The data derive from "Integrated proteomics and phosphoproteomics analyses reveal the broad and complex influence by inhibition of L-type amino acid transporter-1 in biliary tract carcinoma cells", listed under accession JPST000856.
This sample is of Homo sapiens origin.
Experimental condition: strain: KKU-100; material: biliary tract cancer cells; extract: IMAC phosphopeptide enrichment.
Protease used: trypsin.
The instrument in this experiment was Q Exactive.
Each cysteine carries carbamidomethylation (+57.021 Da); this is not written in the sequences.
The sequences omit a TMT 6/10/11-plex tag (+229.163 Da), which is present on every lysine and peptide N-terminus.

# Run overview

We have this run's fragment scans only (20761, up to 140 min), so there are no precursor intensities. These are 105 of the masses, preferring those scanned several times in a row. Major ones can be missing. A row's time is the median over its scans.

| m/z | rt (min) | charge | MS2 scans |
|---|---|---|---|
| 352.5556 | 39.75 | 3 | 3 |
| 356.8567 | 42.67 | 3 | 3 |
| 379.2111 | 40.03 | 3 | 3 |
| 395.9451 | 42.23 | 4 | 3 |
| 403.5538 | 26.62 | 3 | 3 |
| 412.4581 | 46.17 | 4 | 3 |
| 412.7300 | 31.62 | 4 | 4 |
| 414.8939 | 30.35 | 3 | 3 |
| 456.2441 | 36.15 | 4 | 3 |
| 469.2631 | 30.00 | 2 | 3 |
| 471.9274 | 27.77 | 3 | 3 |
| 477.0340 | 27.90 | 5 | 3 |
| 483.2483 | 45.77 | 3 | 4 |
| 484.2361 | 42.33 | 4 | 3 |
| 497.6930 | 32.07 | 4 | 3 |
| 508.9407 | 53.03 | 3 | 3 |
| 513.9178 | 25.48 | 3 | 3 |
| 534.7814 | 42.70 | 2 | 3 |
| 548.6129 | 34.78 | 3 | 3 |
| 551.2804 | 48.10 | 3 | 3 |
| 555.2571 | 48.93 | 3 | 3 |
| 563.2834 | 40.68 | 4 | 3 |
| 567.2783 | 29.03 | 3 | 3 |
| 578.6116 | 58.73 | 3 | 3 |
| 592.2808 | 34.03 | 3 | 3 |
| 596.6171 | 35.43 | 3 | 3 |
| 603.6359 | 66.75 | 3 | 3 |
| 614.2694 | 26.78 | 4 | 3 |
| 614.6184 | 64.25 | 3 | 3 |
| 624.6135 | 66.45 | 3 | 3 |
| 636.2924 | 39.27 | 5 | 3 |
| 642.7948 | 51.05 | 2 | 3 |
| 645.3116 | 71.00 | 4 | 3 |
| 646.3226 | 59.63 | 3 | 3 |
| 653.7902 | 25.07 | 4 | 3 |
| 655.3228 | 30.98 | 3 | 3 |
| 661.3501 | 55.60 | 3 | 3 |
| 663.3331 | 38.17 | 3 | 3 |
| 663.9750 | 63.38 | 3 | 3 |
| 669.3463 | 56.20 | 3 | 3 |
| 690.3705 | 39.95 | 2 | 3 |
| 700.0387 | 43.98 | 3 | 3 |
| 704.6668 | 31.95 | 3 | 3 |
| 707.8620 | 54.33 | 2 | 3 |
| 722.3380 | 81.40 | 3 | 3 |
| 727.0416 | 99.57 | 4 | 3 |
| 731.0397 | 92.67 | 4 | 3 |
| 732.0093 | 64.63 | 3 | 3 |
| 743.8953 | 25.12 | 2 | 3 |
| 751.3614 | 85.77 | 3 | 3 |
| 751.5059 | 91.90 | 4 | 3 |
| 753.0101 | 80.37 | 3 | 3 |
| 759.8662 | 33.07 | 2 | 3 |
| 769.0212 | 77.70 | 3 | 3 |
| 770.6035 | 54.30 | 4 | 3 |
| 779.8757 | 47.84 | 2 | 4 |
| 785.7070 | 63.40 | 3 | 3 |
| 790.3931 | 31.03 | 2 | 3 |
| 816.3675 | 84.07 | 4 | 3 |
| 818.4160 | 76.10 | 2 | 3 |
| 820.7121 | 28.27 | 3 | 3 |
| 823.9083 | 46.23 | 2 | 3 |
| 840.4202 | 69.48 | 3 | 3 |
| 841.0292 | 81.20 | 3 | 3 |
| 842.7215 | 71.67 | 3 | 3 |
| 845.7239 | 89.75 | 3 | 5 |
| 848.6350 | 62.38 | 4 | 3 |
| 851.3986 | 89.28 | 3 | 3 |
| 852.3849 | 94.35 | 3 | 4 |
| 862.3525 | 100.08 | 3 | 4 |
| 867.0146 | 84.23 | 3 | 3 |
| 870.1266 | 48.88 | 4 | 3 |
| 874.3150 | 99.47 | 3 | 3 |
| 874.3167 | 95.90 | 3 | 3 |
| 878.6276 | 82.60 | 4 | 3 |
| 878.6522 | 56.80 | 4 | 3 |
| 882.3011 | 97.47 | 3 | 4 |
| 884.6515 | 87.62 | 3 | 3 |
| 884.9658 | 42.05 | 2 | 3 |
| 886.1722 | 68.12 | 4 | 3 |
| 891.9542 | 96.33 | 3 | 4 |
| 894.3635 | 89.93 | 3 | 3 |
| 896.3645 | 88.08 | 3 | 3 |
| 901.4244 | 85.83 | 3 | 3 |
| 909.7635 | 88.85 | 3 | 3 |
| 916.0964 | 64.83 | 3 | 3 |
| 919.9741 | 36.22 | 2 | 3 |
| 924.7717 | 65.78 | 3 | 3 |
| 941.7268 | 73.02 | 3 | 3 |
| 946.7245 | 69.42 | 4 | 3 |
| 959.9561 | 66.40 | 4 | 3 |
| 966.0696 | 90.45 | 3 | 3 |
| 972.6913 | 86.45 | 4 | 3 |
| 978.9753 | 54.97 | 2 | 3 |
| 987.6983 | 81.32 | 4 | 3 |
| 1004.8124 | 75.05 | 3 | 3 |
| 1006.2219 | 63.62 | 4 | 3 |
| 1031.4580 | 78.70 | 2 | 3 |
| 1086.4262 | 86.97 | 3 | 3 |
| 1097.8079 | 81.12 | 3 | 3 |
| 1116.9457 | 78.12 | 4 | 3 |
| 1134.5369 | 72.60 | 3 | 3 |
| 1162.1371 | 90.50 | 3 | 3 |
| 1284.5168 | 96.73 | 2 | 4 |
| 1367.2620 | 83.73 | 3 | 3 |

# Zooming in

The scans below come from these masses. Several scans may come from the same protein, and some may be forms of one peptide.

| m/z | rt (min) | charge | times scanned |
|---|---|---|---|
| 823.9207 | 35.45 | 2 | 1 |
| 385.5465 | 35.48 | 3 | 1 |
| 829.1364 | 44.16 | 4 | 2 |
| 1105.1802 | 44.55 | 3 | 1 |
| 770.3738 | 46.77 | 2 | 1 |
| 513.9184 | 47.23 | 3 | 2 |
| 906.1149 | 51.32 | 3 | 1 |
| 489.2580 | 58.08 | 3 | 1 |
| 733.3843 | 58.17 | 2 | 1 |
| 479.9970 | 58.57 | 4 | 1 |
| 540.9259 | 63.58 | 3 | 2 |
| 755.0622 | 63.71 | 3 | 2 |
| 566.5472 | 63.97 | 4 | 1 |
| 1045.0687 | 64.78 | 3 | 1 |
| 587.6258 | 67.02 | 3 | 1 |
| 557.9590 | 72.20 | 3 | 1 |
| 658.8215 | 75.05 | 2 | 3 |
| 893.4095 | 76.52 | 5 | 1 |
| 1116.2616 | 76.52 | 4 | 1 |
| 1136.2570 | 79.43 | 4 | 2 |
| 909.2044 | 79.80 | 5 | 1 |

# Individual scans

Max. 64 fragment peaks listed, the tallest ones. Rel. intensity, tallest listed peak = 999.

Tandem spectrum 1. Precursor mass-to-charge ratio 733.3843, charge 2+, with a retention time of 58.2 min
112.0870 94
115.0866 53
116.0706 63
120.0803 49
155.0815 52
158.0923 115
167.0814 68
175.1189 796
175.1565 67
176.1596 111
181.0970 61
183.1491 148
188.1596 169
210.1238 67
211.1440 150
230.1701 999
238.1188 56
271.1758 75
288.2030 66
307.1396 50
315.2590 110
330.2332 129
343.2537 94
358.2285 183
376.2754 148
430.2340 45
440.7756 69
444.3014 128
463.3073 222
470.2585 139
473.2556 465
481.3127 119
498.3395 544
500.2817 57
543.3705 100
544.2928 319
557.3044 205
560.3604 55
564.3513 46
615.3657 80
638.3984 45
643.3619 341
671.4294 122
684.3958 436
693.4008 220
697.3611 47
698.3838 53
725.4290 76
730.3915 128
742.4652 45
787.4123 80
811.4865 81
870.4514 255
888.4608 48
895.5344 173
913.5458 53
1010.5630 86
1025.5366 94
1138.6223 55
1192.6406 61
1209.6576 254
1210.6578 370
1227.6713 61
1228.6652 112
Fragment annotation: 175.1189 is y1, 288.2030 is y2, 498.3395 is y4, 358.2285 is b1, 473.2556 is b2, 544.2928 is b3, 643.3619 is b4, 730.3915 is b5, 787.4123 is b6, 158.0923 is y1-NH3, 271.1758 is y2-NH3, 481.3127 is y4-NH3, 638.3984 is y6-H3PO4, 725.4290 is y7-H3PO4, 895.5344 is y9-H3PO4, 1010.5630 is y10-H3PO4, 870.4514 is b7-H3PO4, 330.2332 is a1, 615.3657 is a4, 684.3958 is precursor-H3PO4²⁺, 183.1491 is int PL-CO, 211.1440 is int PL, 112.0870 is R-NH3 immonium, 230.1701 is cleaved tag
Proposed peptide: QDAVSGT[+79.9663]PLLR [0.99]
Protein: Piezo-type mechanosensitive ion channel component 1 (PIEZO1, Q92508)

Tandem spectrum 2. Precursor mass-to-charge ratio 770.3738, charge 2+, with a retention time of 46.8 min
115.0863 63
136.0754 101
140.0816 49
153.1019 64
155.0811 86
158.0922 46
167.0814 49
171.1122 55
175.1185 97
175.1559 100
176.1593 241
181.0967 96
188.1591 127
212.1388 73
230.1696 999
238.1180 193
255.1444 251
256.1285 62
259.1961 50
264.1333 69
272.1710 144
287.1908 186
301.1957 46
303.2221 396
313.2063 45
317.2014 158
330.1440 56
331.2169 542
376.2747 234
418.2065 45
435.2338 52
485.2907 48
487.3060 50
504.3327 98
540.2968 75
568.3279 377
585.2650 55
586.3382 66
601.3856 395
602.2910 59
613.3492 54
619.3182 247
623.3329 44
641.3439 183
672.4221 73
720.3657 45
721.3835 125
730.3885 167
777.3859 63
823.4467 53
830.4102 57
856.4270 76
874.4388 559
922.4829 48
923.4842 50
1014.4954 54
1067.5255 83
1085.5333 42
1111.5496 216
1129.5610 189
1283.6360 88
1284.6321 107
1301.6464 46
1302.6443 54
Fragment annotation: 175.1185 is y1, 272.1710 is y2, 435.2338 is y3, 619.3182 is y5, 720.3657 is y6, 777.3859 is y7, 874.4388 is y8, 331.2169 is b1, 485.2907 is b3, 158.0922 is y1-NH3, 255.1444 is y2-NH3, 418.2065 is y3-NH3, 602.2910 is y5-NH3, 856.4270 is y8-H2O, 1014.4954 is y10-H3PO4, 1111.5496 is y11-H3PO4, 568.3279 is b4-H3PO4, 823.4467 is b7-H3PO4, 303.2221 is a1, 721.3835 is precursor-H3PO4²⁺, 155.0811 is int PG, 238.1180 is int PGT-H2O, 256.1285 is int PGT, 136.0754 is Y immonium, 230.1696 is cleaved tag
Proposed peptide: TPGT[+79.9663]PGTPSYPR [0.99]
Protein: Microtubule-associated protein 2 (MAP2, P11137)

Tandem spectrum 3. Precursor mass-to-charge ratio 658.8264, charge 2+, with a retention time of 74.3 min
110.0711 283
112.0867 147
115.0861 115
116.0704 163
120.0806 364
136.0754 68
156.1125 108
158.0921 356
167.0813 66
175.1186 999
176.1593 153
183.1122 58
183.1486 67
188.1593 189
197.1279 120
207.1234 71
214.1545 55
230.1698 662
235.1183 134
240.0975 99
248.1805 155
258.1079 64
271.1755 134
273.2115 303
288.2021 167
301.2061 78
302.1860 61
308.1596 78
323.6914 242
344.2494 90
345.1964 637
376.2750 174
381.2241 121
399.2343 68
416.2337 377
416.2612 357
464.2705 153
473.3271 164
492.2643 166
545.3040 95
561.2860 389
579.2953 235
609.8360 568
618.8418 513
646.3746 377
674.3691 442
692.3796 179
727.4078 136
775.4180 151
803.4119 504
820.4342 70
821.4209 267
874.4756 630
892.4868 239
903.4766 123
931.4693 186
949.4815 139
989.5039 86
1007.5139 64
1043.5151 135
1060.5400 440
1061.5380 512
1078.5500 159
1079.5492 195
Fragment annotation: 175.1186 is y1, 288.2021 is y2, 416.2612 is y3, 545.3040 is y4, 345.1964 is b1, 492.2643 is b2, 158.0921 is y1-NH3, 271.1755 is y2-NH3, 399.2343 is y3-NH3, 727.4078 is y6-H3PO4, 874.4756 is y7-H3PO4, 561.2860 is b3-H3PO4, 674.3691 is b4-H3PO4, 803.4119 is b5-H3PO4, 931.4693 is b6-H3PO4, 464.2705 is a2, 609.8360 is precursor-H3PO4²⁺, 240.0975 is int EQ-H2O, 258.1079 is int EQ, 112.0867 is R-NH3 immonium, 120.0806 is F immonium, 230.1698 is cleaved tag
Proposed peptide: DFS[+79.9663]LEQLR [0.99]
Protein: Membrane-associated progesterone receptor component 2 (PGRMC2, O15173)

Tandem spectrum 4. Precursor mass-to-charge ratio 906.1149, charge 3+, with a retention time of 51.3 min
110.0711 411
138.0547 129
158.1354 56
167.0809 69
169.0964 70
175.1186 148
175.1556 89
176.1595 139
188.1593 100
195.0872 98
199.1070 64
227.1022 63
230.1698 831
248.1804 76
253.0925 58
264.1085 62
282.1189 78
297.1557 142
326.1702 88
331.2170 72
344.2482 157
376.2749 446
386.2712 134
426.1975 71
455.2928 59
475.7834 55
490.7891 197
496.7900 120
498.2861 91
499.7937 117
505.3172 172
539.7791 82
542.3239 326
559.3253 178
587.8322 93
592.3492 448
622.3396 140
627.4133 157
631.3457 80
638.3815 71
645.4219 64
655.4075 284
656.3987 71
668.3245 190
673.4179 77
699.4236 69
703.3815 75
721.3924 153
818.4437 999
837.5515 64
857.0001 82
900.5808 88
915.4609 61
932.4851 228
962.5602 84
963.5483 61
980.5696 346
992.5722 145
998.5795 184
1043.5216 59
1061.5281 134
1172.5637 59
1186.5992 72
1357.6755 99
Fragment annotation: 376.2749 is y1, 505.3172 is y2, 592.3492 is y3, 721.3924 is y4, 818.4437 is y5, 932.4851 is y6, 1061.5281 is y7, 1357.6755 is y10, 386.2712 is b1, 673.4179 is b4, 998.5795 is b7, 499.7937 is b7²⁺, 703.3815 is y4-H2O, 915.4609 is y6-NH3, 1043.5216 is y7-H2O, 1172.5637 is y8-NH3, 455.2928 is b2-H2O, 542.3239 is b3-H2O, 655.4075 is b4-H2O, 980.5696 is b7-H2O, 490.7891 is b7-H2O²⁺, 587.8322 is b9-H2O²⁺, 631.3457 is b10-H3PO4²⁺, 645.4219 is a4, 169.0964 is int PA, 195.0872 is int HG, 199.1070 is int PE-CO, 227.1022 is int PE, 253.0925 is int DH, 297.1557 is int PAQ, 326.1702 is int PLD, 426.1975 is int PAQE, 110.0711 is H immonium, 230.1698 is cleaved tag
Proposed peptide: RSSLPLDHGS[+79.9663]PAQENPESEK [0.45] or RS[+79.9663]SLPLDHGSPAQENPESEK [0.30] or RSS[+79.9663]LPLDHGSPAQENPESEK [0.25]
The fragments leave the site open.
Protein: DENN domain-containing protein 4C (DENND4C, Q5VZ89)

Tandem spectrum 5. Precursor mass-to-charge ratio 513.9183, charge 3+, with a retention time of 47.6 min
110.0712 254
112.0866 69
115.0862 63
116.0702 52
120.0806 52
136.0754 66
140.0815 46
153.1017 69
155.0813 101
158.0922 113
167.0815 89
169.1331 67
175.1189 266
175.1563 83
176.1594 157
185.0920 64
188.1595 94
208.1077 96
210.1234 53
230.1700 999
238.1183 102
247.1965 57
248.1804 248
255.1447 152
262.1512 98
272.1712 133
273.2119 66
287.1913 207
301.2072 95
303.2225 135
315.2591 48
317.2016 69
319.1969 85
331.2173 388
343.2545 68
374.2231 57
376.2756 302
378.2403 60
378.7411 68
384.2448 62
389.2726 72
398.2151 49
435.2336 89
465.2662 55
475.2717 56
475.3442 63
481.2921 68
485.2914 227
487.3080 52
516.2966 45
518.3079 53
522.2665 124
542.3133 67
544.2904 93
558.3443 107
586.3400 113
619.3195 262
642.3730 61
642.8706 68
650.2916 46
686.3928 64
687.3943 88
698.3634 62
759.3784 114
The same neutral mass as scan 2, at another charge. A modification may sit on another residue here, which would move the fragments between the two sites. The peaks in common include scan 2's b1, b3, y1, y2, y3 and y5.
Fragment annotation: 175.1189 is y1, 272.1712 is y2, 435.2336 is y3, 522.2665 is y4, 619.3195 is y5, 331.2173 is b1, 485.2914 is b3, 586.3400 is b4, 158.0922 is y1-NH3, 255.1447 is y2-NH3, 759.3784 is y7-H3PO4, 303.2225 is a1, 558.3443 is a4, 112.0866 is R-NH3 immonium, 136.0754 is Y immonium, 230.1700 is cleaved tag
Proposed peptide: TPGTPGT[+79.9663]PSYPR [0.98]
Protein: Microtubule-associated protein 2 (MAP2, P11137)

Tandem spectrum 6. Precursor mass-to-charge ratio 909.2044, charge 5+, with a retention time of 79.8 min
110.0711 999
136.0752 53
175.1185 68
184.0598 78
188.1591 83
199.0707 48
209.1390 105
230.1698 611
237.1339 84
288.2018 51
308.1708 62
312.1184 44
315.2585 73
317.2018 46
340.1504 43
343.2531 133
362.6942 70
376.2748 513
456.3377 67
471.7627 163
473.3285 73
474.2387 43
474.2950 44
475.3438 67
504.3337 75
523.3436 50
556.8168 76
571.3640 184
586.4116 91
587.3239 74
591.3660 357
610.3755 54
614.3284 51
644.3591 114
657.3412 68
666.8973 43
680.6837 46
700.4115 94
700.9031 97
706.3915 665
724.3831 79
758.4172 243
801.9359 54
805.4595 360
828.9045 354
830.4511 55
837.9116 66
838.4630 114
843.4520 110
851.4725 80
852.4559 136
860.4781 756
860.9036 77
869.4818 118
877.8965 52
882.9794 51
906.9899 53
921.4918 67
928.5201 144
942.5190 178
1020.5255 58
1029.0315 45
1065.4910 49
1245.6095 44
Fragment annotation: 376.2748 is y1, 504.3337 is y2, 591.3660 is y3, 706.3915 is y4, 805.4595 is y5, 942.5190 is y6, 471.7627 is y6²⁺, 556.8168 is y8²⁺, 614.3284 is y9²⁺, 343.2531 is b1, 456.3377 is b2, 571.3640 is b3, 700.4115 is b4, 928.5201 is b6, 700.9031 is b8²⁺, 758.4172 is b9²⁺, 801.9359 is b10²⁺, 852.4559 is b11²⁺, 657.3412 is b13³⁺, 1029.0315 is b14²⁺, 843.4520 is b11-H2O²⁺, 315.2585 is a1, 209.1390 is int HV-CO, 237.1339 is int HV, 308.1708 is int GIH, 110.0711 is H immonium, 230.1698 is cleaved tag
Proposed peptide: ILDELDKDDSTHESLS[+79.9663]QES[+79.9663]ES[+79.9663]EEDGIHVDSQK [0.25] or ILDELDKDDSTHES[+79.9663]LS[+79.9663]QES[+79.9663]ESEEDGIHVDSQK [0.15] or ILDELDKDDSTHES[+79.9663]LSQES[+79.9663]ES[+79.9663]EEDGIHVDSQK [0.15] or ILDELDKDDSTHES[+79.9663]LS[+79.9663]QESES[+79.9663]EEDGIHVDSQK [0.10]
The fragments leave the site open.
Protein: RNA polymerase II-associated protein 3 (RPAP3, Q9H6T3), if the peptide is right

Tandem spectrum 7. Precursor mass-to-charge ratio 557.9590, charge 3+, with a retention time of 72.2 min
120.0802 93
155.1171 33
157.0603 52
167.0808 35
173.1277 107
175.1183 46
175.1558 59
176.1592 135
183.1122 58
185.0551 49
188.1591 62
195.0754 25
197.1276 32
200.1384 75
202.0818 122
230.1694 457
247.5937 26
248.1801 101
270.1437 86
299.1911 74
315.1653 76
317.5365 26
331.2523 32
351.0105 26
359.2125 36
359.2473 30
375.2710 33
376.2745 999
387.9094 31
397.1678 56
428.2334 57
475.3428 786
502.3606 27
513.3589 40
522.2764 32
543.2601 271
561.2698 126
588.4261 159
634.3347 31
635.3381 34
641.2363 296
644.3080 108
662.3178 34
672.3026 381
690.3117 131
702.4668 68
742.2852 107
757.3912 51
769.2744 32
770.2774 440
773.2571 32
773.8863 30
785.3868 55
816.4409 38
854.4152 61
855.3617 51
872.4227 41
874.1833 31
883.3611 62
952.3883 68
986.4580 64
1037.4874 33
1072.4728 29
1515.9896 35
Fragment annotation: 376.2745 is y1, 475.3428 is y2, 588.4261 is y3, 702.4668 is y4, 397.1678 is b1, 641.2363 is b3, 770.2774 is b4, 883.3611 is b5, 359.2473 is y1-NH3, 428.2334 is b2-H3PO4, 543.2601 is b3-H3PO4, 672.3026 is b4-H3PO4, 785.3868 is b5-H3PO4, 872.4227 is b6-H3PO4, 952.3883 is b6-H2O, 986.4580 is b7-H3PO4, 742.2852 is a4, 855.3617 is a5, 202.0818 is int SN, 315.1653 is int ISN, 230.1694 is cleaved tag
Proposed peptide: S[+79.9663]EDEISNLVK [0.99]
Protein: Acetyl-CoA carboxylase 1 (ACACA, Q13085)

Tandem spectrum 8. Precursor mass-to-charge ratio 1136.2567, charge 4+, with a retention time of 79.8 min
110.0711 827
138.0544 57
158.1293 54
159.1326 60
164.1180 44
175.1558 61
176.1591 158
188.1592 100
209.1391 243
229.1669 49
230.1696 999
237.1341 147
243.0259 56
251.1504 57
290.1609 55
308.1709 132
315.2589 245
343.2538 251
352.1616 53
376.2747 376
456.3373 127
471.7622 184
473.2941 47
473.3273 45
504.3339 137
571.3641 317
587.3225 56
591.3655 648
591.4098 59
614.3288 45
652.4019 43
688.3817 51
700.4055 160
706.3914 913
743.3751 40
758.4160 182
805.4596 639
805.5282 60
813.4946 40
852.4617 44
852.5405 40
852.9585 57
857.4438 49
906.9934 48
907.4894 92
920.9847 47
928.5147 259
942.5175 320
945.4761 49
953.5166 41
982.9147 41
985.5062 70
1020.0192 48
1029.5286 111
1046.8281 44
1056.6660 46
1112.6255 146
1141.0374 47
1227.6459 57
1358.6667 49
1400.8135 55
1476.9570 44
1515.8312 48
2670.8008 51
Fragment annotation: 376.2747 is y1, 504.3339 is y2, 591.3655 is y3, 706.3914 is y4, 805.4596 is y5, 942.5175 is y6, 471.7622 is y6²⁺, 1112.6255 is y8, 1227.6459 is y9, 614.3288 is y9²⁺, 743.3751 is y11²⁺, 343.2538 is b1, 456.3373 is b2, 571.3641 is b3, 700.4055 is b4, 813.4946 is b5, 928.5147 is b6, 1400.8135 is b8, 1515.8312 is b9, 758.4160 is b9²⁺, 852.4617 is b11²⁺, 920.9847 is b12²⁺, 985.5062 is b13²⁺, 688.3817 is y4-H2O, 1020.0192 is b14-H3PO4²⁺, 315.2589 is a1, 209.1391 is int HV-CO, 237.1341 is int HV, 251.1504 is int IH, 308.1709 is int GIH, 352.1616 is int HVD, 473.2941 is int DK, 110.0711 is H immonium, 230.1696 is cleaved tag, 852.9585 is b11²⁺ iso1
Proposed peptide: ILDELDKDDSTHES[+79.9663]LSQES[+79.9663]ES[+79.9663]EEDGIHVDSQK [0.30] or ILDELDKDDSTHES[+79.9663]LS[+79.9663]QESES[+79.9663]EEDGIHVDSQK [0.30] or ILDELDKDDSTHES[+79.9663]LS[+79.9663]QES[+79.9663]ESEEDGIHVDSQK [0.30] or ILDELDKDDSTHESLS[+79.9663]QES[+79.9663]ES[+79.9663]EEDGIHVDSQK [0.05]
The fragments leave the site open.
Protein: RNA polymerase II-associated protein 3 (RPAP3, Q9H6T3)

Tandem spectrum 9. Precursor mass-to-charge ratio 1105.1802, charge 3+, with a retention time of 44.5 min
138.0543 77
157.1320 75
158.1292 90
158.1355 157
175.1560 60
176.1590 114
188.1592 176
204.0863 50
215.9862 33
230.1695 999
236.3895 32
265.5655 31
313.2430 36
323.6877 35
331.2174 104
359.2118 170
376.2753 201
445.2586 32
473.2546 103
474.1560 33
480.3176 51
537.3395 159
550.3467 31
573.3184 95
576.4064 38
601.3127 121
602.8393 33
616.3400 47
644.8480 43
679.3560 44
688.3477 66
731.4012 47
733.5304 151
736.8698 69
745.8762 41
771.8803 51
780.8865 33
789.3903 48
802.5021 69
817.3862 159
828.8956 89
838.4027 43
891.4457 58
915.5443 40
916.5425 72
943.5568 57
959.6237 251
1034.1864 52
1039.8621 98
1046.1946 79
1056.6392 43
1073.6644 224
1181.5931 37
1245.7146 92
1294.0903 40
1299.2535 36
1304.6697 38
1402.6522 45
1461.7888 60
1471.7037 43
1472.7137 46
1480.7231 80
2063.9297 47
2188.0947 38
Fragment annotation: 376.2753 is y1, 733.5304 is y2, 959.6237 is y4, 480.3176 is y4²⁺, 1073.6644 is y5, 537.3395 is y5²⁺, 1245.7146 is y7, 1461.7888 is y9, 731.4012 is y9²⁺, 359.2118 is b1, 473.2546 is b2, 601.3127 is b3, 688.3477 is b4, 817.3862 is b5, 616.3400 is b7²⁺, 644.8480 is b8²⁺, 1056.6392 is y5-NH3, 679.3560 is b9-H3PO4²⁺, 736.8698 is b10-H3PO4²⁺, 331.2174 is a1, 445.2586 is a2, 573.3184 is a3, 789.3903 is a5, 230.1695 is cleaved tag
Proposed peptide: ENQSEGKGS[+79.9663]DS[+79.9663]DSEGDNPEKK [0.95]
Protein: Vacuolar protein sorting-associated protein 4A (VPS4A, Q9UN37)

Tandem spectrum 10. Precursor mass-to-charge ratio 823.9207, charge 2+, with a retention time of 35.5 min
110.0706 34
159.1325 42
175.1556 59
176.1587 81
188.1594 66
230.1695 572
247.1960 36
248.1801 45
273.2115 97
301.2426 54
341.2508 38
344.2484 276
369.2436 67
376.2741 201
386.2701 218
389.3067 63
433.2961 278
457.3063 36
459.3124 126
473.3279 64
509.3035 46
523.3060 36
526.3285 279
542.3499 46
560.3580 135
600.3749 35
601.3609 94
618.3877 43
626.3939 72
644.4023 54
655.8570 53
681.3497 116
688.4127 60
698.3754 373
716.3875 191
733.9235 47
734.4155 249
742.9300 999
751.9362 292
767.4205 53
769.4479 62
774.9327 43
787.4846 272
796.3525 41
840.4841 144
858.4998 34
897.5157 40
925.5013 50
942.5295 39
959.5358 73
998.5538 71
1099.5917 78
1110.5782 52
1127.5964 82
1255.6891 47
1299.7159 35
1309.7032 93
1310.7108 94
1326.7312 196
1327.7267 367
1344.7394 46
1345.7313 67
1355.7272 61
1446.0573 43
Fragment annotation: 376.2741 is y1, 523.3060 is y2, 386.2701 is b1, 457.3063 is b2, 601.3609 is b4, 716.3875 is b5, 459.3124 is y2-CH4SO, 526.3285 is b3-H2O, 698.3754 is b5-H2O, 925.5013 is b7-H2O, 774.9327 is precursor-H3PO4²⁺, 230.1695 is cleaved tag
Proposed peptide: RASGDVQT[+79.9663]M[+15.9949]K [0.60] or RAS[+79.9663]GDVQTM[+15.9949]K [0.40]
The fragments leave the site open.
Protein: DENN domain-containing protein 4C (DENND4C, Q5VZ89)

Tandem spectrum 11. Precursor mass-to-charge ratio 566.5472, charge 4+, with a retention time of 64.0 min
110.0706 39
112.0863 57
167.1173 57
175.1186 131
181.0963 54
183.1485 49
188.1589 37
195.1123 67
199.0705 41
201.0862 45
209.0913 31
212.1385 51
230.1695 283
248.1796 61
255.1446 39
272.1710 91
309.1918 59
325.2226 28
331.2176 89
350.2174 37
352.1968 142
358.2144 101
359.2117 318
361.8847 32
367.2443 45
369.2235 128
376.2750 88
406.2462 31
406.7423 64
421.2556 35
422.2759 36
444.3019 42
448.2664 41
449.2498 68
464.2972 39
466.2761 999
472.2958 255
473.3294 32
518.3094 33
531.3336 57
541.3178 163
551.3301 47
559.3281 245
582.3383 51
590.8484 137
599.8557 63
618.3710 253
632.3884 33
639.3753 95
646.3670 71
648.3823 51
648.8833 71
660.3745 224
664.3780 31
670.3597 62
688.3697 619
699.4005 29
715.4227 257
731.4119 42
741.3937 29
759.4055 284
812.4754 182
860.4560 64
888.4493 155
Fragment annotation: 175.1186 is y1, 272.1710 is y2, 369.2235 is y3, 466.2761 is y4, 359.2117 is b1, 472.2958 is b2, 559.3281 is b3, 688.3697 is b4, 759.4055 is b5, 888.4493 is b6, 255.1446 is y2-NH3, 352.1968 is y3-NH3, 448.2664 is y4-H2O, 449.2498 is y4-NH3, 646.3670 is y6-H3PO4, 590.8484 is y11-H3PO4²⁺, 639.3753 is y12-H3PO4²⁺, 541.3178 is b3-H2O, 670.3597 is b4-H2O, 741.3937 is b5-H2O, 331.2176 is a1, 444.3019 is a2, 531.3336 is a3, 660.3745 is a4, 731.4119 is a5, 860.4560 is a6, 167.1173 is int PP-CO, 195.1123 is int PP, 201.0862 is int EA, 367.2443 is int PLR, 464.2972 is int PPLR, 632.3884 is int PPPLRA, 112.0863 is R-NH3 immonium, 230.1695 is cleaved tag
Proposed peptide: ELSEAEPPPLRAPT[+79.9663]PPPR [0.99]
Protein: Rho-related GTP-binding protein RhoV (RHOV, Q96L33)

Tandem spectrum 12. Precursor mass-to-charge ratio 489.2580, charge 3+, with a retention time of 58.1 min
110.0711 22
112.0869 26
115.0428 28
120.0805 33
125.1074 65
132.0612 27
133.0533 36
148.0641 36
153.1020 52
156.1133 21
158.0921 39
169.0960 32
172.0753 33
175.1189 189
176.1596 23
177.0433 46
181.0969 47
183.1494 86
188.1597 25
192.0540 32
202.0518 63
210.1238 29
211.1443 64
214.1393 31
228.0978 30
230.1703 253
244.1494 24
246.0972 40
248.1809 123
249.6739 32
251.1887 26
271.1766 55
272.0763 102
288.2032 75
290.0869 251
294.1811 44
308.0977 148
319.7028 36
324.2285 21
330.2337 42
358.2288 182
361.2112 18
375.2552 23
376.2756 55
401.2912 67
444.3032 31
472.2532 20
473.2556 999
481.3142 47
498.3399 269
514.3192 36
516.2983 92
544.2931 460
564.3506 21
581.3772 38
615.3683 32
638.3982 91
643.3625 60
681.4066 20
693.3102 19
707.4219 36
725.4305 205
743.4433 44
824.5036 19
The same neutral mass as scan 1, at another charge and at about the same time. Shared peaks include scan 1's b1, b2, b3, b4, y1, y2 and y4.
Fragment annotation: 175.1189 is y1, 288.2032 is y2, 401.2912 is y3, 498.3399 is y4, 249.6739 is y4²⁺, 358.2288 is b1, 473.2556 is b2, 544.2931 is b3, 643.3625 is b4, 158.0921 is y1-NH3, 271.1766 is y2-NH3, 481.3142 is y4-NH3, 581.3772 is y5-H3PO4, 638.3982 is y6-H3PO4, 319.7028 is y6-H3PO4²⁺, 725.4305 is y7-H3PO4, 824.5036 is y8-H3PO4, 330.2337 is a1, 516.2983 is a3, 615.3683 is a4, 183.1494 is int PL-CO, 211.1443 is int PL, 324.2285 is int PLL, 112.0869 is R-NH3 immonium, 230.1703 is cleaved tag
Proposed peptide: QDAVSGT[+79.9663]PLLR [0.98]
Protein: Piezo-type mechanosensitive ion channel component 1 (PIEZO1, Q92508)

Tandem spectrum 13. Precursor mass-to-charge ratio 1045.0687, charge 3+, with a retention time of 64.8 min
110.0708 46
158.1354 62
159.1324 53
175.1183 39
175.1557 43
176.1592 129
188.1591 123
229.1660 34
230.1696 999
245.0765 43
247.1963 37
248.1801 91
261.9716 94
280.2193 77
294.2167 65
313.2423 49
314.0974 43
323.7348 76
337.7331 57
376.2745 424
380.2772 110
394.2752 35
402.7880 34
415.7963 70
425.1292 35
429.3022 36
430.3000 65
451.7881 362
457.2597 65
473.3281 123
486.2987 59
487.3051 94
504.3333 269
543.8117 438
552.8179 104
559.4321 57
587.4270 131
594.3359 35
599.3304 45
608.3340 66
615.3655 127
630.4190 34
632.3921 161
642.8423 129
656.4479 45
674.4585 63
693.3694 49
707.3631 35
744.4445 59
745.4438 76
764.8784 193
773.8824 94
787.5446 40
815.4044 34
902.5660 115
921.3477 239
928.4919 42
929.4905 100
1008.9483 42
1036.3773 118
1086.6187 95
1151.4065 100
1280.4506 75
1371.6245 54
Fragment annotation: no assignments
Proposed peptide: unassigned

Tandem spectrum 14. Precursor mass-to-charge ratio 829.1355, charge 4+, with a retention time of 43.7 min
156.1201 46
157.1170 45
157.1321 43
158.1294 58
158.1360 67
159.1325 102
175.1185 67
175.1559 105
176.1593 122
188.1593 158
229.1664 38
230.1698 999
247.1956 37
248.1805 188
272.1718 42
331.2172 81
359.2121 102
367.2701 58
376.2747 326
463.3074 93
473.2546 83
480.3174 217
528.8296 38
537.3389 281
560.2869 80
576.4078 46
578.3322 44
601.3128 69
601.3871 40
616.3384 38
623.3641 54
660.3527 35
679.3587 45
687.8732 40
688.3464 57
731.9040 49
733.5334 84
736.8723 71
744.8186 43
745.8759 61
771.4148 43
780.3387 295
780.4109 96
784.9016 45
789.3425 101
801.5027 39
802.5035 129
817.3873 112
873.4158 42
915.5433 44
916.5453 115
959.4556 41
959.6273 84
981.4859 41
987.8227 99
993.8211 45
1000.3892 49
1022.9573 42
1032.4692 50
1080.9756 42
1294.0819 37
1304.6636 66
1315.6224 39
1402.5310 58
The same neutral mass as scan 9, at another charge. A modification may sit on another residue here, which would move the fragments between the two sites. Recurring here: scan 9's b4, b5, b7²⁺, y1, y2, y4, y4²⁺ and y5²⁺.
Fragment annotation: 376.2747 is y1, 733.5334 is y2, 367.2701 is y2²⁺, 959.6273 is y4, 480.3174 is y4²⁺, 537.3389 is y5²⁺, 623.3641 is y7²⁺, 359.2121 is b1, 473.2546 is b2, 601.3128 is b3, 688.3464 is b4, 817.3873 is b5, 616.3384 is b7²⁺, 528.8296 is y5-NH3²⁺, 679.3587 is b9-H3PO4²⁺, 736.8723 is b10-H3PO4²⁺, 331.2172 is a1, 660.3527 is a4, 230.1698 is cleaved tag
Proposed peptide: ENQSEGKGS[+79.9663]DSDS[+79.9663]EGDNPEKK [0.55] or ENQSEGKGS[+79.9663]DS[+79.9663]DSEGDNPEKK [0.40] or ENQSEGKGSDS[+79.9663]DS[+79.9663]EGDNPEKK [0.05]
The fragments leave the site open.
Protein: Vacuolar protein sorting-associated protein 4A (VPS4A, Q9UN37)

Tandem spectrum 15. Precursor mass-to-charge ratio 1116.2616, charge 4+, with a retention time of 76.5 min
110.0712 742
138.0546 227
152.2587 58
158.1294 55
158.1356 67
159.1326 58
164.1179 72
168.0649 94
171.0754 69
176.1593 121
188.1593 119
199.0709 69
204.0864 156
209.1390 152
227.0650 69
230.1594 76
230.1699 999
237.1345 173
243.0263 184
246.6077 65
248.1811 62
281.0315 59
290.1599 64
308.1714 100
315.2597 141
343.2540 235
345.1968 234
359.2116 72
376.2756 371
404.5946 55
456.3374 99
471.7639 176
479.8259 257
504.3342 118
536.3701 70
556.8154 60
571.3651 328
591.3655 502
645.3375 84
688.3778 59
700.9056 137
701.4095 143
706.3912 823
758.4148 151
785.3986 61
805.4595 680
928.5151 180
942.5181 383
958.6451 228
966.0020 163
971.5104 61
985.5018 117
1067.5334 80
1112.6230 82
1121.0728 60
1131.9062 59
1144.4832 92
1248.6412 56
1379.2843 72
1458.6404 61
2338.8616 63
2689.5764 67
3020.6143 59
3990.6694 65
Fragment annotation: 376.2756 is y1, 504.3342 is y2, 591.3655 is y3, 706.3912 is y4, 805.4595 is y5, 942.5181 is y6, 471.7639 is y6²⁺, 1112.6230 is y8, 556.8154 is y8²⁺, 343.2540 is b1, 456.3374 is b2, 571.3651 is b3, 928.5151 is b6, 700.9056 is b8²⁺, 758.4148 is b9²⁺, 985.5018 is b13²⁺, 688.3778 is y4-H2O, 315.2597 is a1, 209.1390 is int HV-CO, 237.1345 is int HV, 308.1714 is int GIH, 110.0712 is H immonium, 230.1699 is cleaved tag, 701.4095 is b8²⁺ iso1
Proposed peptide: ILDELDKDDSTHESLS[+79.9663]QESES[+79.9663]EEDGIHVDSQK [0.15] or ILDELDKDDSTHESLS[+79.9663]QES[+79.9663]ESEEDGIHVDSQK [0.15] or ILDELDKDDSTHES[+79.9663]LSQESES[+79.9663]EEDGIHVDSQK [0.15] or ILDELDKDDSTHES[+79.9663]LSQES[+79.9663]ESEEDGIHVDSQK [0.15]
The fragments leave the site open.
Protein: RNA polymerase II-associated protein 3 (RPAP3, Q9H6T3), if the peptide is right

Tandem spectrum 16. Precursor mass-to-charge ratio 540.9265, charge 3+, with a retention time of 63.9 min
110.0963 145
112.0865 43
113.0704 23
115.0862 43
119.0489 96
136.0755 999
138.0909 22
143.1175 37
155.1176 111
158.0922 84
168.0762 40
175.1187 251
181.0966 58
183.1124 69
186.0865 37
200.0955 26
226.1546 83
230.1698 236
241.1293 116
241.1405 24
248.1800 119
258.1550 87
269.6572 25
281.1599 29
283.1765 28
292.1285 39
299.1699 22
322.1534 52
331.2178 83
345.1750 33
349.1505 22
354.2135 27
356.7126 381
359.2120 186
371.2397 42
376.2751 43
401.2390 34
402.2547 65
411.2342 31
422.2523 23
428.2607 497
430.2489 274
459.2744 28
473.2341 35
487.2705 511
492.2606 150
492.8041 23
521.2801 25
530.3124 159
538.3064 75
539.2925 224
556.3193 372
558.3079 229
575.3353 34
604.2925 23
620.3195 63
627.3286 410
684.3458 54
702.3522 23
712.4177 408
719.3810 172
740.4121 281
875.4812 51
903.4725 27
Fragment annotation: 175.1187 is y1, 322.1534 is y2, 492.2606 is y4, 620.3195 is y5, 359.2120 is b1, 430.2489 is b2, 487.2705 is b3, 558.3079 is b4, 158.0922 is y1-NH3, 258.1550 is y2-CH4SO, 371.2397 is y3-CH4SO, 428.2607 is y4-CH4SO, 556.3193 is y5-CH4SO, 719.3810 is y6-CH4SO, 627.3286 is b5-H3PO4, 740.4121 is b6-H3PO4, 903.4725 is b7-H3PO4, 331.2178 is a1, 402.2547 is a2, 459.2744 is a3, 530.3124 is a4, 186.0865 is int QG, 292.1285 is int YQ, 299.1699 is int QGL, 349.1505 is int YQG, 112.0865 is R-NH3 immonium, 136.0755 is Y immonium, 230.1698 is cleaved tag
Proposed peptide: EAGAS[+79.9663]LYQGLM[+15.9949]R [0.90] or EAGASLY[+79.9663]QGLM[+15.9949]R [0.05]
The fragments leave the site open.
Protein: Piezo-type mechanosensitive ion channel component 1 (PIEZO1, Q92508)

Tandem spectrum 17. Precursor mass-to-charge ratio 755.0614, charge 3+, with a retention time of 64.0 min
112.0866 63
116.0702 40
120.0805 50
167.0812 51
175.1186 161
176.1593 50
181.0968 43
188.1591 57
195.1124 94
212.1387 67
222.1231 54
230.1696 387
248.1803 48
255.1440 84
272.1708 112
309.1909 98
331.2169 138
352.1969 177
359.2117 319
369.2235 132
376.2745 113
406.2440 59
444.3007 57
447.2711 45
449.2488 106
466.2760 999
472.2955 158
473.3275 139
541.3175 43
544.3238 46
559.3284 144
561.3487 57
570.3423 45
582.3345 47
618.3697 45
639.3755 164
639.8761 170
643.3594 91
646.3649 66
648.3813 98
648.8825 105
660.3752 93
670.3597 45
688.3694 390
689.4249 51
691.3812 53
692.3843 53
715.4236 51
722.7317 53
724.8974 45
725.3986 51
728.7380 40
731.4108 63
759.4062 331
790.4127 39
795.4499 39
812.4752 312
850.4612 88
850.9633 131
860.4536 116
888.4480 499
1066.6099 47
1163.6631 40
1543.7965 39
The same neutral mass as scan 11, at another charge and at about the same time. The peaks in common include that scan's b3, b4, b5, b6, y1, y2, y3 and y4.
Fragment annotation: 175.1186 is y1, 272.1708 is y2, 369.2235 is y3, 466.2760 is y4, 359.2117 is b1, 472.2955 is b2, 559.3284 is b3, 688.3694 is b4, 759.4062 is b5, 888.4480 is b6, 724.8974 is b11²⁺, 255.1440 is y2-NH3, 352.1969 is y3-NH3, 449.2488 is y4-NH3, 646.3649 is y6-H3PO4, 639.3755 is y12-H3PO4²⁺, 541.3175 is b3-H2O, 670.3597 is b4-H2O, 850.4612 is b14-H3PO4²⁺, 331.2169 is a1, 444.3007 is a2, 660.3752 is a4, 731.4108 is a5, 860.4536 is a6, 195.1124 is int PP, 561.3487 is int PPPLR, 112.0866 is R-NH3 immonium, 230.1696 is cleaved tag, 639.8761 is y12-H3PO4²⁺ iso1, 725.3986 is b11²⁺ iso1, 850.9633 is b14-H3PO4²⁺ iso1
Proposed peptide: ELSEAEPPPLRAPT[+79.9663]PPPR [0.99]
Protein: Rho-related GTP-binding protein RhoV (RHOV, Q96L33)

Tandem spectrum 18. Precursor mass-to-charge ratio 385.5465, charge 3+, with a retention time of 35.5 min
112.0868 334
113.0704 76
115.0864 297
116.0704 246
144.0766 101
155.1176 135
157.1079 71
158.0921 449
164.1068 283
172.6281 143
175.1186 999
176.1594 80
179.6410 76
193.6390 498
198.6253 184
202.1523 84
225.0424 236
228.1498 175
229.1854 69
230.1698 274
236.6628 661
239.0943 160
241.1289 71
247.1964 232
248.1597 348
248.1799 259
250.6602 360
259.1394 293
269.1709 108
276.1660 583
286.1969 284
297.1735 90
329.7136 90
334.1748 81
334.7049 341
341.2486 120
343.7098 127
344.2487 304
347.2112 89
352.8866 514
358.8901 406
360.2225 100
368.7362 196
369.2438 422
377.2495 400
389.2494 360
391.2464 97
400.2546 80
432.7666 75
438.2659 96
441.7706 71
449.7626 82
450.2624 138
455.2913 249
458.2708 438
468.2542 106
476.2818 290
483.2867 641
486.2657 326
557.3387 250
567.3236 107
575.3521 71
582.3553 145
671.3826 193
Fragment annotation: 175.1186 is y1, 276.1660 is y2, 389.2494 is y3, 193.6390 is b1²⁺, 250.6602 is b2²⁺, 157.1079 is y1-H2O, 158.0921 is y1-NH3, 259.1394 is y2-NH3, 458.2708 is y4-H3PO4, 557.3387 is y5-H3PO4, 671.3826 is y6-H3PO4, 483.2867 is b2-NH3, 582.3553 is b3-NH3, 334.7049 is b4-H3PO4²⁺, 391.2464 is b5-H3PO4²⁺, 441.7706 is b6-H3PO4²⁺, 352.8866 is precursor-H3PO4³⁺, 112.0868 is R-NH3 immonium, 230.1698 is cleaved tag
Proposed peptide: RNVS[+79.9663]LTR [0.99]
Protein: DENN domain-containing protein 4C (DENND4C, Q5VZ89)

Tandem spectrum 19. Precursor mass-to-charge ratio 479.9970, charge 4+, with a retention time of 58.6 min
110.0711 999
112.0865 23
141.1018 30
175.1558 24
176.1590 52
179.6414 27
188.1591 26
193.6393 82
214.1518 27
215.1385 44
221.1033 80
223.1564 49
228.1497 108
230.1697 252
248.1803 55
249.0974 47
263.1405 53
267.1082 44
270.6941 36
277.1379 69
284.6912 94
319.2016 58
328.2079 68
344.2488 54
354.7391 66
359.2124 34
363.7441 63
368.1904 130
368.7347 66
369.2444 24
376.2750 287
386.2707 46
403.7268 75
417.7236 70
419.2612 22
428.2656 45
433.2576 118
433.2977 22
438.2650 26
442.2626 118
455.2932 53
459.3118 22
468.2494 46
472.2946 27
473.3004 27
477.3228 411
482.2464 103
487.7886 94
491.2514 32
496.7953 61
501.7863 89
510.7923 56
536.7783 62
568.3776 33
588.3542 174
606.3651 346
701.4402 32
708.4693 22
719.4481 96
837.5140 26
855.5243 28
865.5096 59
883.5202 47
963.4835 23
Fragment annotation: 376.2750 is y1, 477.3228 is y2, 606.3651 is y3, 719.4481 is y4, 386.2707 is b1, 193.6393 is b1²⁺, 277.1379 is b2²⁺, 459.3118 is y2-H2O, 588.3542 is y3-H2O, 701.4402 is y4-H2O, 455.2932 is b2-H3PO4, 228.1497 is b2-H3PO4²⁺, 568.3776 is b3-H3PO4, 284.6912 is b3-H3PO4²⁺, 368.1904 is b4-H3PO4²⁺, 417.7236 is b5-H3PO4²⁺, 963.4835 is b6-H3PO4, 482.2464 is b6-H3PO4²⁺, 249.0974 is int EH-H2O, 267.1082 is int EH, 110.0711 is H immonium, 112.0865 is R-NH3 immonium, 230.1697 is cleaved tag
Proposed peptide: RS[+79.9663]LS[+79.9663]VEHLETK [0.99]
Protein: Tyrosine-protein phosphatase non-receptor type 3 (PTPN3, P26045)

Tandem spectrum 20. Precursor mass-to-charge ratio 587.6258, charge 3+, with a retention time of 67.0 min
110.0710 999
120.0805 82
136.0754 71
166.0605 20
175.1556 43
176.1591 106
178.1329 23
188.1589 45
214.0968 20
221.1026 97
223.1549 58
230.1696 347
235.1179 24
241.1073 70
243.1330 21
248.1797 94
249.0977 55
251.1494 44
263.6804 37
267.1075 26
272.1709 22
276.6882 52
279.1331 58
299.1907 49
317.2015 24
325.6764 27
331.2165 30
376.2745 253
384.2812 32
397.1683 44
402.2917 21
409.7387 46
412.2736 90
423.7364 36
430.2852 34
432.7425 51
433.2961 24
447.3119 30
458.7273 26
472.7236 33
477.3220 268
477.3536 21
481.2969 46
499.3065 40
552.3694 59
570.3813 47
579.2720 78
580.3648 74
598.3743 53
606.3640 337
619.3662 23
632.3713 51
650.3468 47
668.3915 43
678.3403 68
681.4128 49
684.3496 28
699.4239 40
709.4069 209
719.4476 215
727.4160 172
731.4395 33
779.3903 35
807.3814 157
Against scan 19, this peptide measures about 156.10 Da lighter. Recurring here: that scan's y1, y2, y3 and y4.
Fragment annotation: 376.2745 is y1, 477.3220 is y2, 606.3640 is y3, 719.4476 is y4, 397.1683 is b1, 412.2736 is b2-H3PO4, 579.2720 is b3-H3PO4, 678.3403 is b4-H3PO4, 807.3814 is b5-H3PO4, 472.7236 is b6-H3PO4²⁺, 223.1549 is int HL-CO, 243.1330 is int LE, 249.0977 is int EH-H2O, 251.1494 is int HL, 267.1075 is int EH, 110.0710 is H immonium, 230.1696 is cleaved tag
Proposed peptide: S[+79.9663]LS[+79.9663]VEHLETK [0.99]
Protein: Tyrosine-protein phosphatase non-receptor type 3 (PTPN3, P26045)

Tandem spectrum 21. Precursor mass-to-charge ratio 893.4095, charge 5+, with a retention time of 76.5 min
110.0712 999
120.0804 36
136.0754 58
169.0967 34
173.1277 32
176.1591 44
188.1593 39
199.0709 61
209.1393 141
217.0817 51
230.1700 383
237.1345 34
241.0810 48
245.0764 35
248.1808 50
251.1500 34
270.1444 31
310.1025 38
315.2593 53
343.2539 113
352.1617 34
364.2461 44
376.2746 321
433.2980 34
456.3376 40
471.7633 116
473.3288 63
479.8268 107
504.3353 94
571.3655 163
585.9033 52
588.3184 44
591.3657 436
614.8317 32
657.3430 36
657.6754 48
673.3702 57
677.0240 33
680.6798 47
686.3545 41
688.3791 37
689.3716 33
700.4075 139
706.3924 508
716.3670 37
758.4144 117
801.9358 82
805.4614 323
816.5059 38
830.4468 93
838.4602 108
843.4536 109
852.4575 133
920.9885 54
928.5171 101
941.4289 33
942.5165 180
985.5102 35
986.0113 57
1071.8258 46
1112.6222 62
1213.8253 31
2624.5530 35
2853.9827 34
Fragment annotation: 376.2746 is y1, 504.3353 is y2, 591.3657 is y3, 706.3924 is y4, 805.4614 is y5, 942.5165 is y6, 471.7633 is y6²⁺, 1112.6222 is y8, 343.2539 is b1, 456.3376 is b2, 571.3655 is b3, 700.4075 is b4, 928.5171 is b6, 758.4144 is b9²⁺, 801.9358 is b10²⁺, 852.4575 is b11²⁺, 920.9885 is b12²⁺, 985.5102 is b13²⁺, 657.3430 is b13³⁺, 686.3545 is b14³⁺, 688.3791 is y4-H2O, 689.3716 is y4-NH3, 843.4536 is b11-H2O²⁺, 315.2593 is a1, 199.0709 is int ES-H2O, 209.1393 is int HV-CO, 217.0817 is int ES, 237.1345 is int HV, 245.0764 is int DE, 251.1500 is int IH, 352.1617 is int HVD, 588.3184 is int DKD, 110.0712 is H immonium, 230.1700 is cleaved tag, 657.6754 is b13³⁺ iso1, 986.0113 is b13²⁺ iso1
Proposed peptide: ILDELDKDDSTHESLS[+79.9663]QES[+79.9663]ESEEDGIHVDSQK picked at isotope +1 [0.15] or ILDELDKDDSTHESLSQES[+79.9663]ES[+79.9663]EEDGIHVDSQK picked at isotope +1 [0.15] or ILDELDKDDSTHES[+79.9663]LS[+79.9663]QESESEEDGIHVDSQK picked at isotope +1 [0.15] or ILDELDKDDSTHESLS[+79.9663]QESES[+79.9663]EEDGIHVDSQK picked at isotope +1 [0.15]
The fragments leave the site open.
Protein: RNA polymerase II-associated protein 3 (RPAP3, Q9H6T3), if the peptide is right

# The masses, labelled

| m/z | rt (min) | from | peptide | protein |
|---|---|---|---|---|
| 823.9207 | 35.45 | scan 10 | RASGDVQT[+79.9663]M[+15.9949]K (site uncertain) | DENND4C |
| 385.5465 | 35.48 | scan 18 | RNVS[+79.9663]LTR | DENND4C |
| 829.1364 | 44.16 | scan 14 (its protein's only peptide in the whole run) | ENQSEGKGS[+79.9663]DSDS[+79.9663]EGDNPEKK (site uncertain) | VPS4A (rests on one peptide) |
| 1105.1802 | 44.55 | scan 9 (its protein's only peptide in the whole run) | ENQSEGKGS[+79.9663]DS[+79.9663]DSEGDNPEKK | VPS4A (rests on one peptide) |
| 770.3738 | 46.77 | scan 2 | TPGT[+79.9663]PGTPSYPR | MAP2 |
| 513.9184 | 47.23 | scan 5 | TPGTPGT[+79.9663]PSYPR | MAP2 |
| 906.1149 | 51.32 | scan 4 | RSSLPLDHGS[+79.9663]PAQENPESEK (site uncertain) | DENND4C |
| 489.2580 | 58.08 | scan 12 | QDAVSGT[+79.9663]PLLR | PIEZO1 |
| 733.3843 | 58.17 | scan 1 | QDAVSGT[+79.9663]PLLR | PIEZO1 |
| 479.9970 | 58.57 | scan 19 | RS[+79.9663]LS[+79.9663]VEHLETK | PTPN3 |
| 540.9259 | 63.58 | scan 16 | EAGAS[+79.9663]LYQGLM[+15.9949]R (site uncertain) | PIEZO1 |
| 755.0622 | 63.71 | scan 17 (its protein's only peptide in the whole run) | ELSEAEPPPLRAPT[+79.9663]PPPR | RHOV (rests on one peptide) |
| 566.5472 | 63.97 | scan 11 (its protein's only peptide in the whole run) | ELSEAEPPPLRAPT[+79.9663]PPPR | RHOV (rests on one peptide) |
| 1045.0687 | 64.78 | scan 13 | unassigned | - |
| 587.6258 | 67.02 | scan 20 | S[+79.9663]LS[+79.9663]VEHLETK | PTPN3 |
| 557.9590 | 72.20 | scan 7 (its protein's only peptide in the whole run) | S[+79.9663]EDEISNLVK | ACACA (rests on one peptide) |
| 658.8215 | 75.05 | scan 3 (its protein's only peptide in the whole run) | DFS[+79.9663]LEQLR | PGRMC2 (rests on one peptide) |
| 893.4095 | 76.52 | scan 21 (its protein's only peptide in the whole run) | ILDELDKDDSTHESLS[+79.9663]QES[+79.9663]ESEEDGIHVDSQK picked at isotope +1 (only a guess) | RPAP3, if the peptide is right (rests on one peptide) |
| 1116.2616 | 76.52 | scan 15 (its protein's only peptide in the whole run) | ILDELDKDDSTHESLS[+79.9663]QESES[+79.9663]EEDGIHVDSQK (only a guess) | RPAP3, if the peptide is right (rests on one peptide) |
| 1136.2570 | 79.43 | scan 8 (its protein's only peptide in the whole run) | ILDELDKDDSTHES[+79.9663]LSQES[+79.9663]ES[+79.9663]EEDGIHVDSQK (site uncertain) | RPAP3 (rests on one peptide) |
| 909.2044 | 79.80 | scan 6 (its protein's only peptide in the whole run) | ILDELDKDDSTHESLS[+79.9663]QES[+79.9663]ES[+79.9663]EEDGIHVDSQK (only a guess) | RPAP3, if the peptide is right (rests on one peptide) |

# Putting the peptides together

- Scans 1, 12 and 16: 2 peptides of Piezo-type mechanosensitive ion channel component 1 (PIEZO1, Q92508). These scans cover residues 728-738 and 1632-1643 of its 2521 residues.
- Scans 4, 10 and 18: 3 peptides of DENN domain-containing protein 4C (DENND4C, Q5VZ89). These scans cover residues 1276-1295, 1611-1620 and 1631-1637 of its 1909 residues.
- Scans 19 and 20: 2 peptides of Tyrosine-protein phosphatase non-receptor type 3 (PTPN3, P26045). These scans cover residues 356-366 of its 913 residues.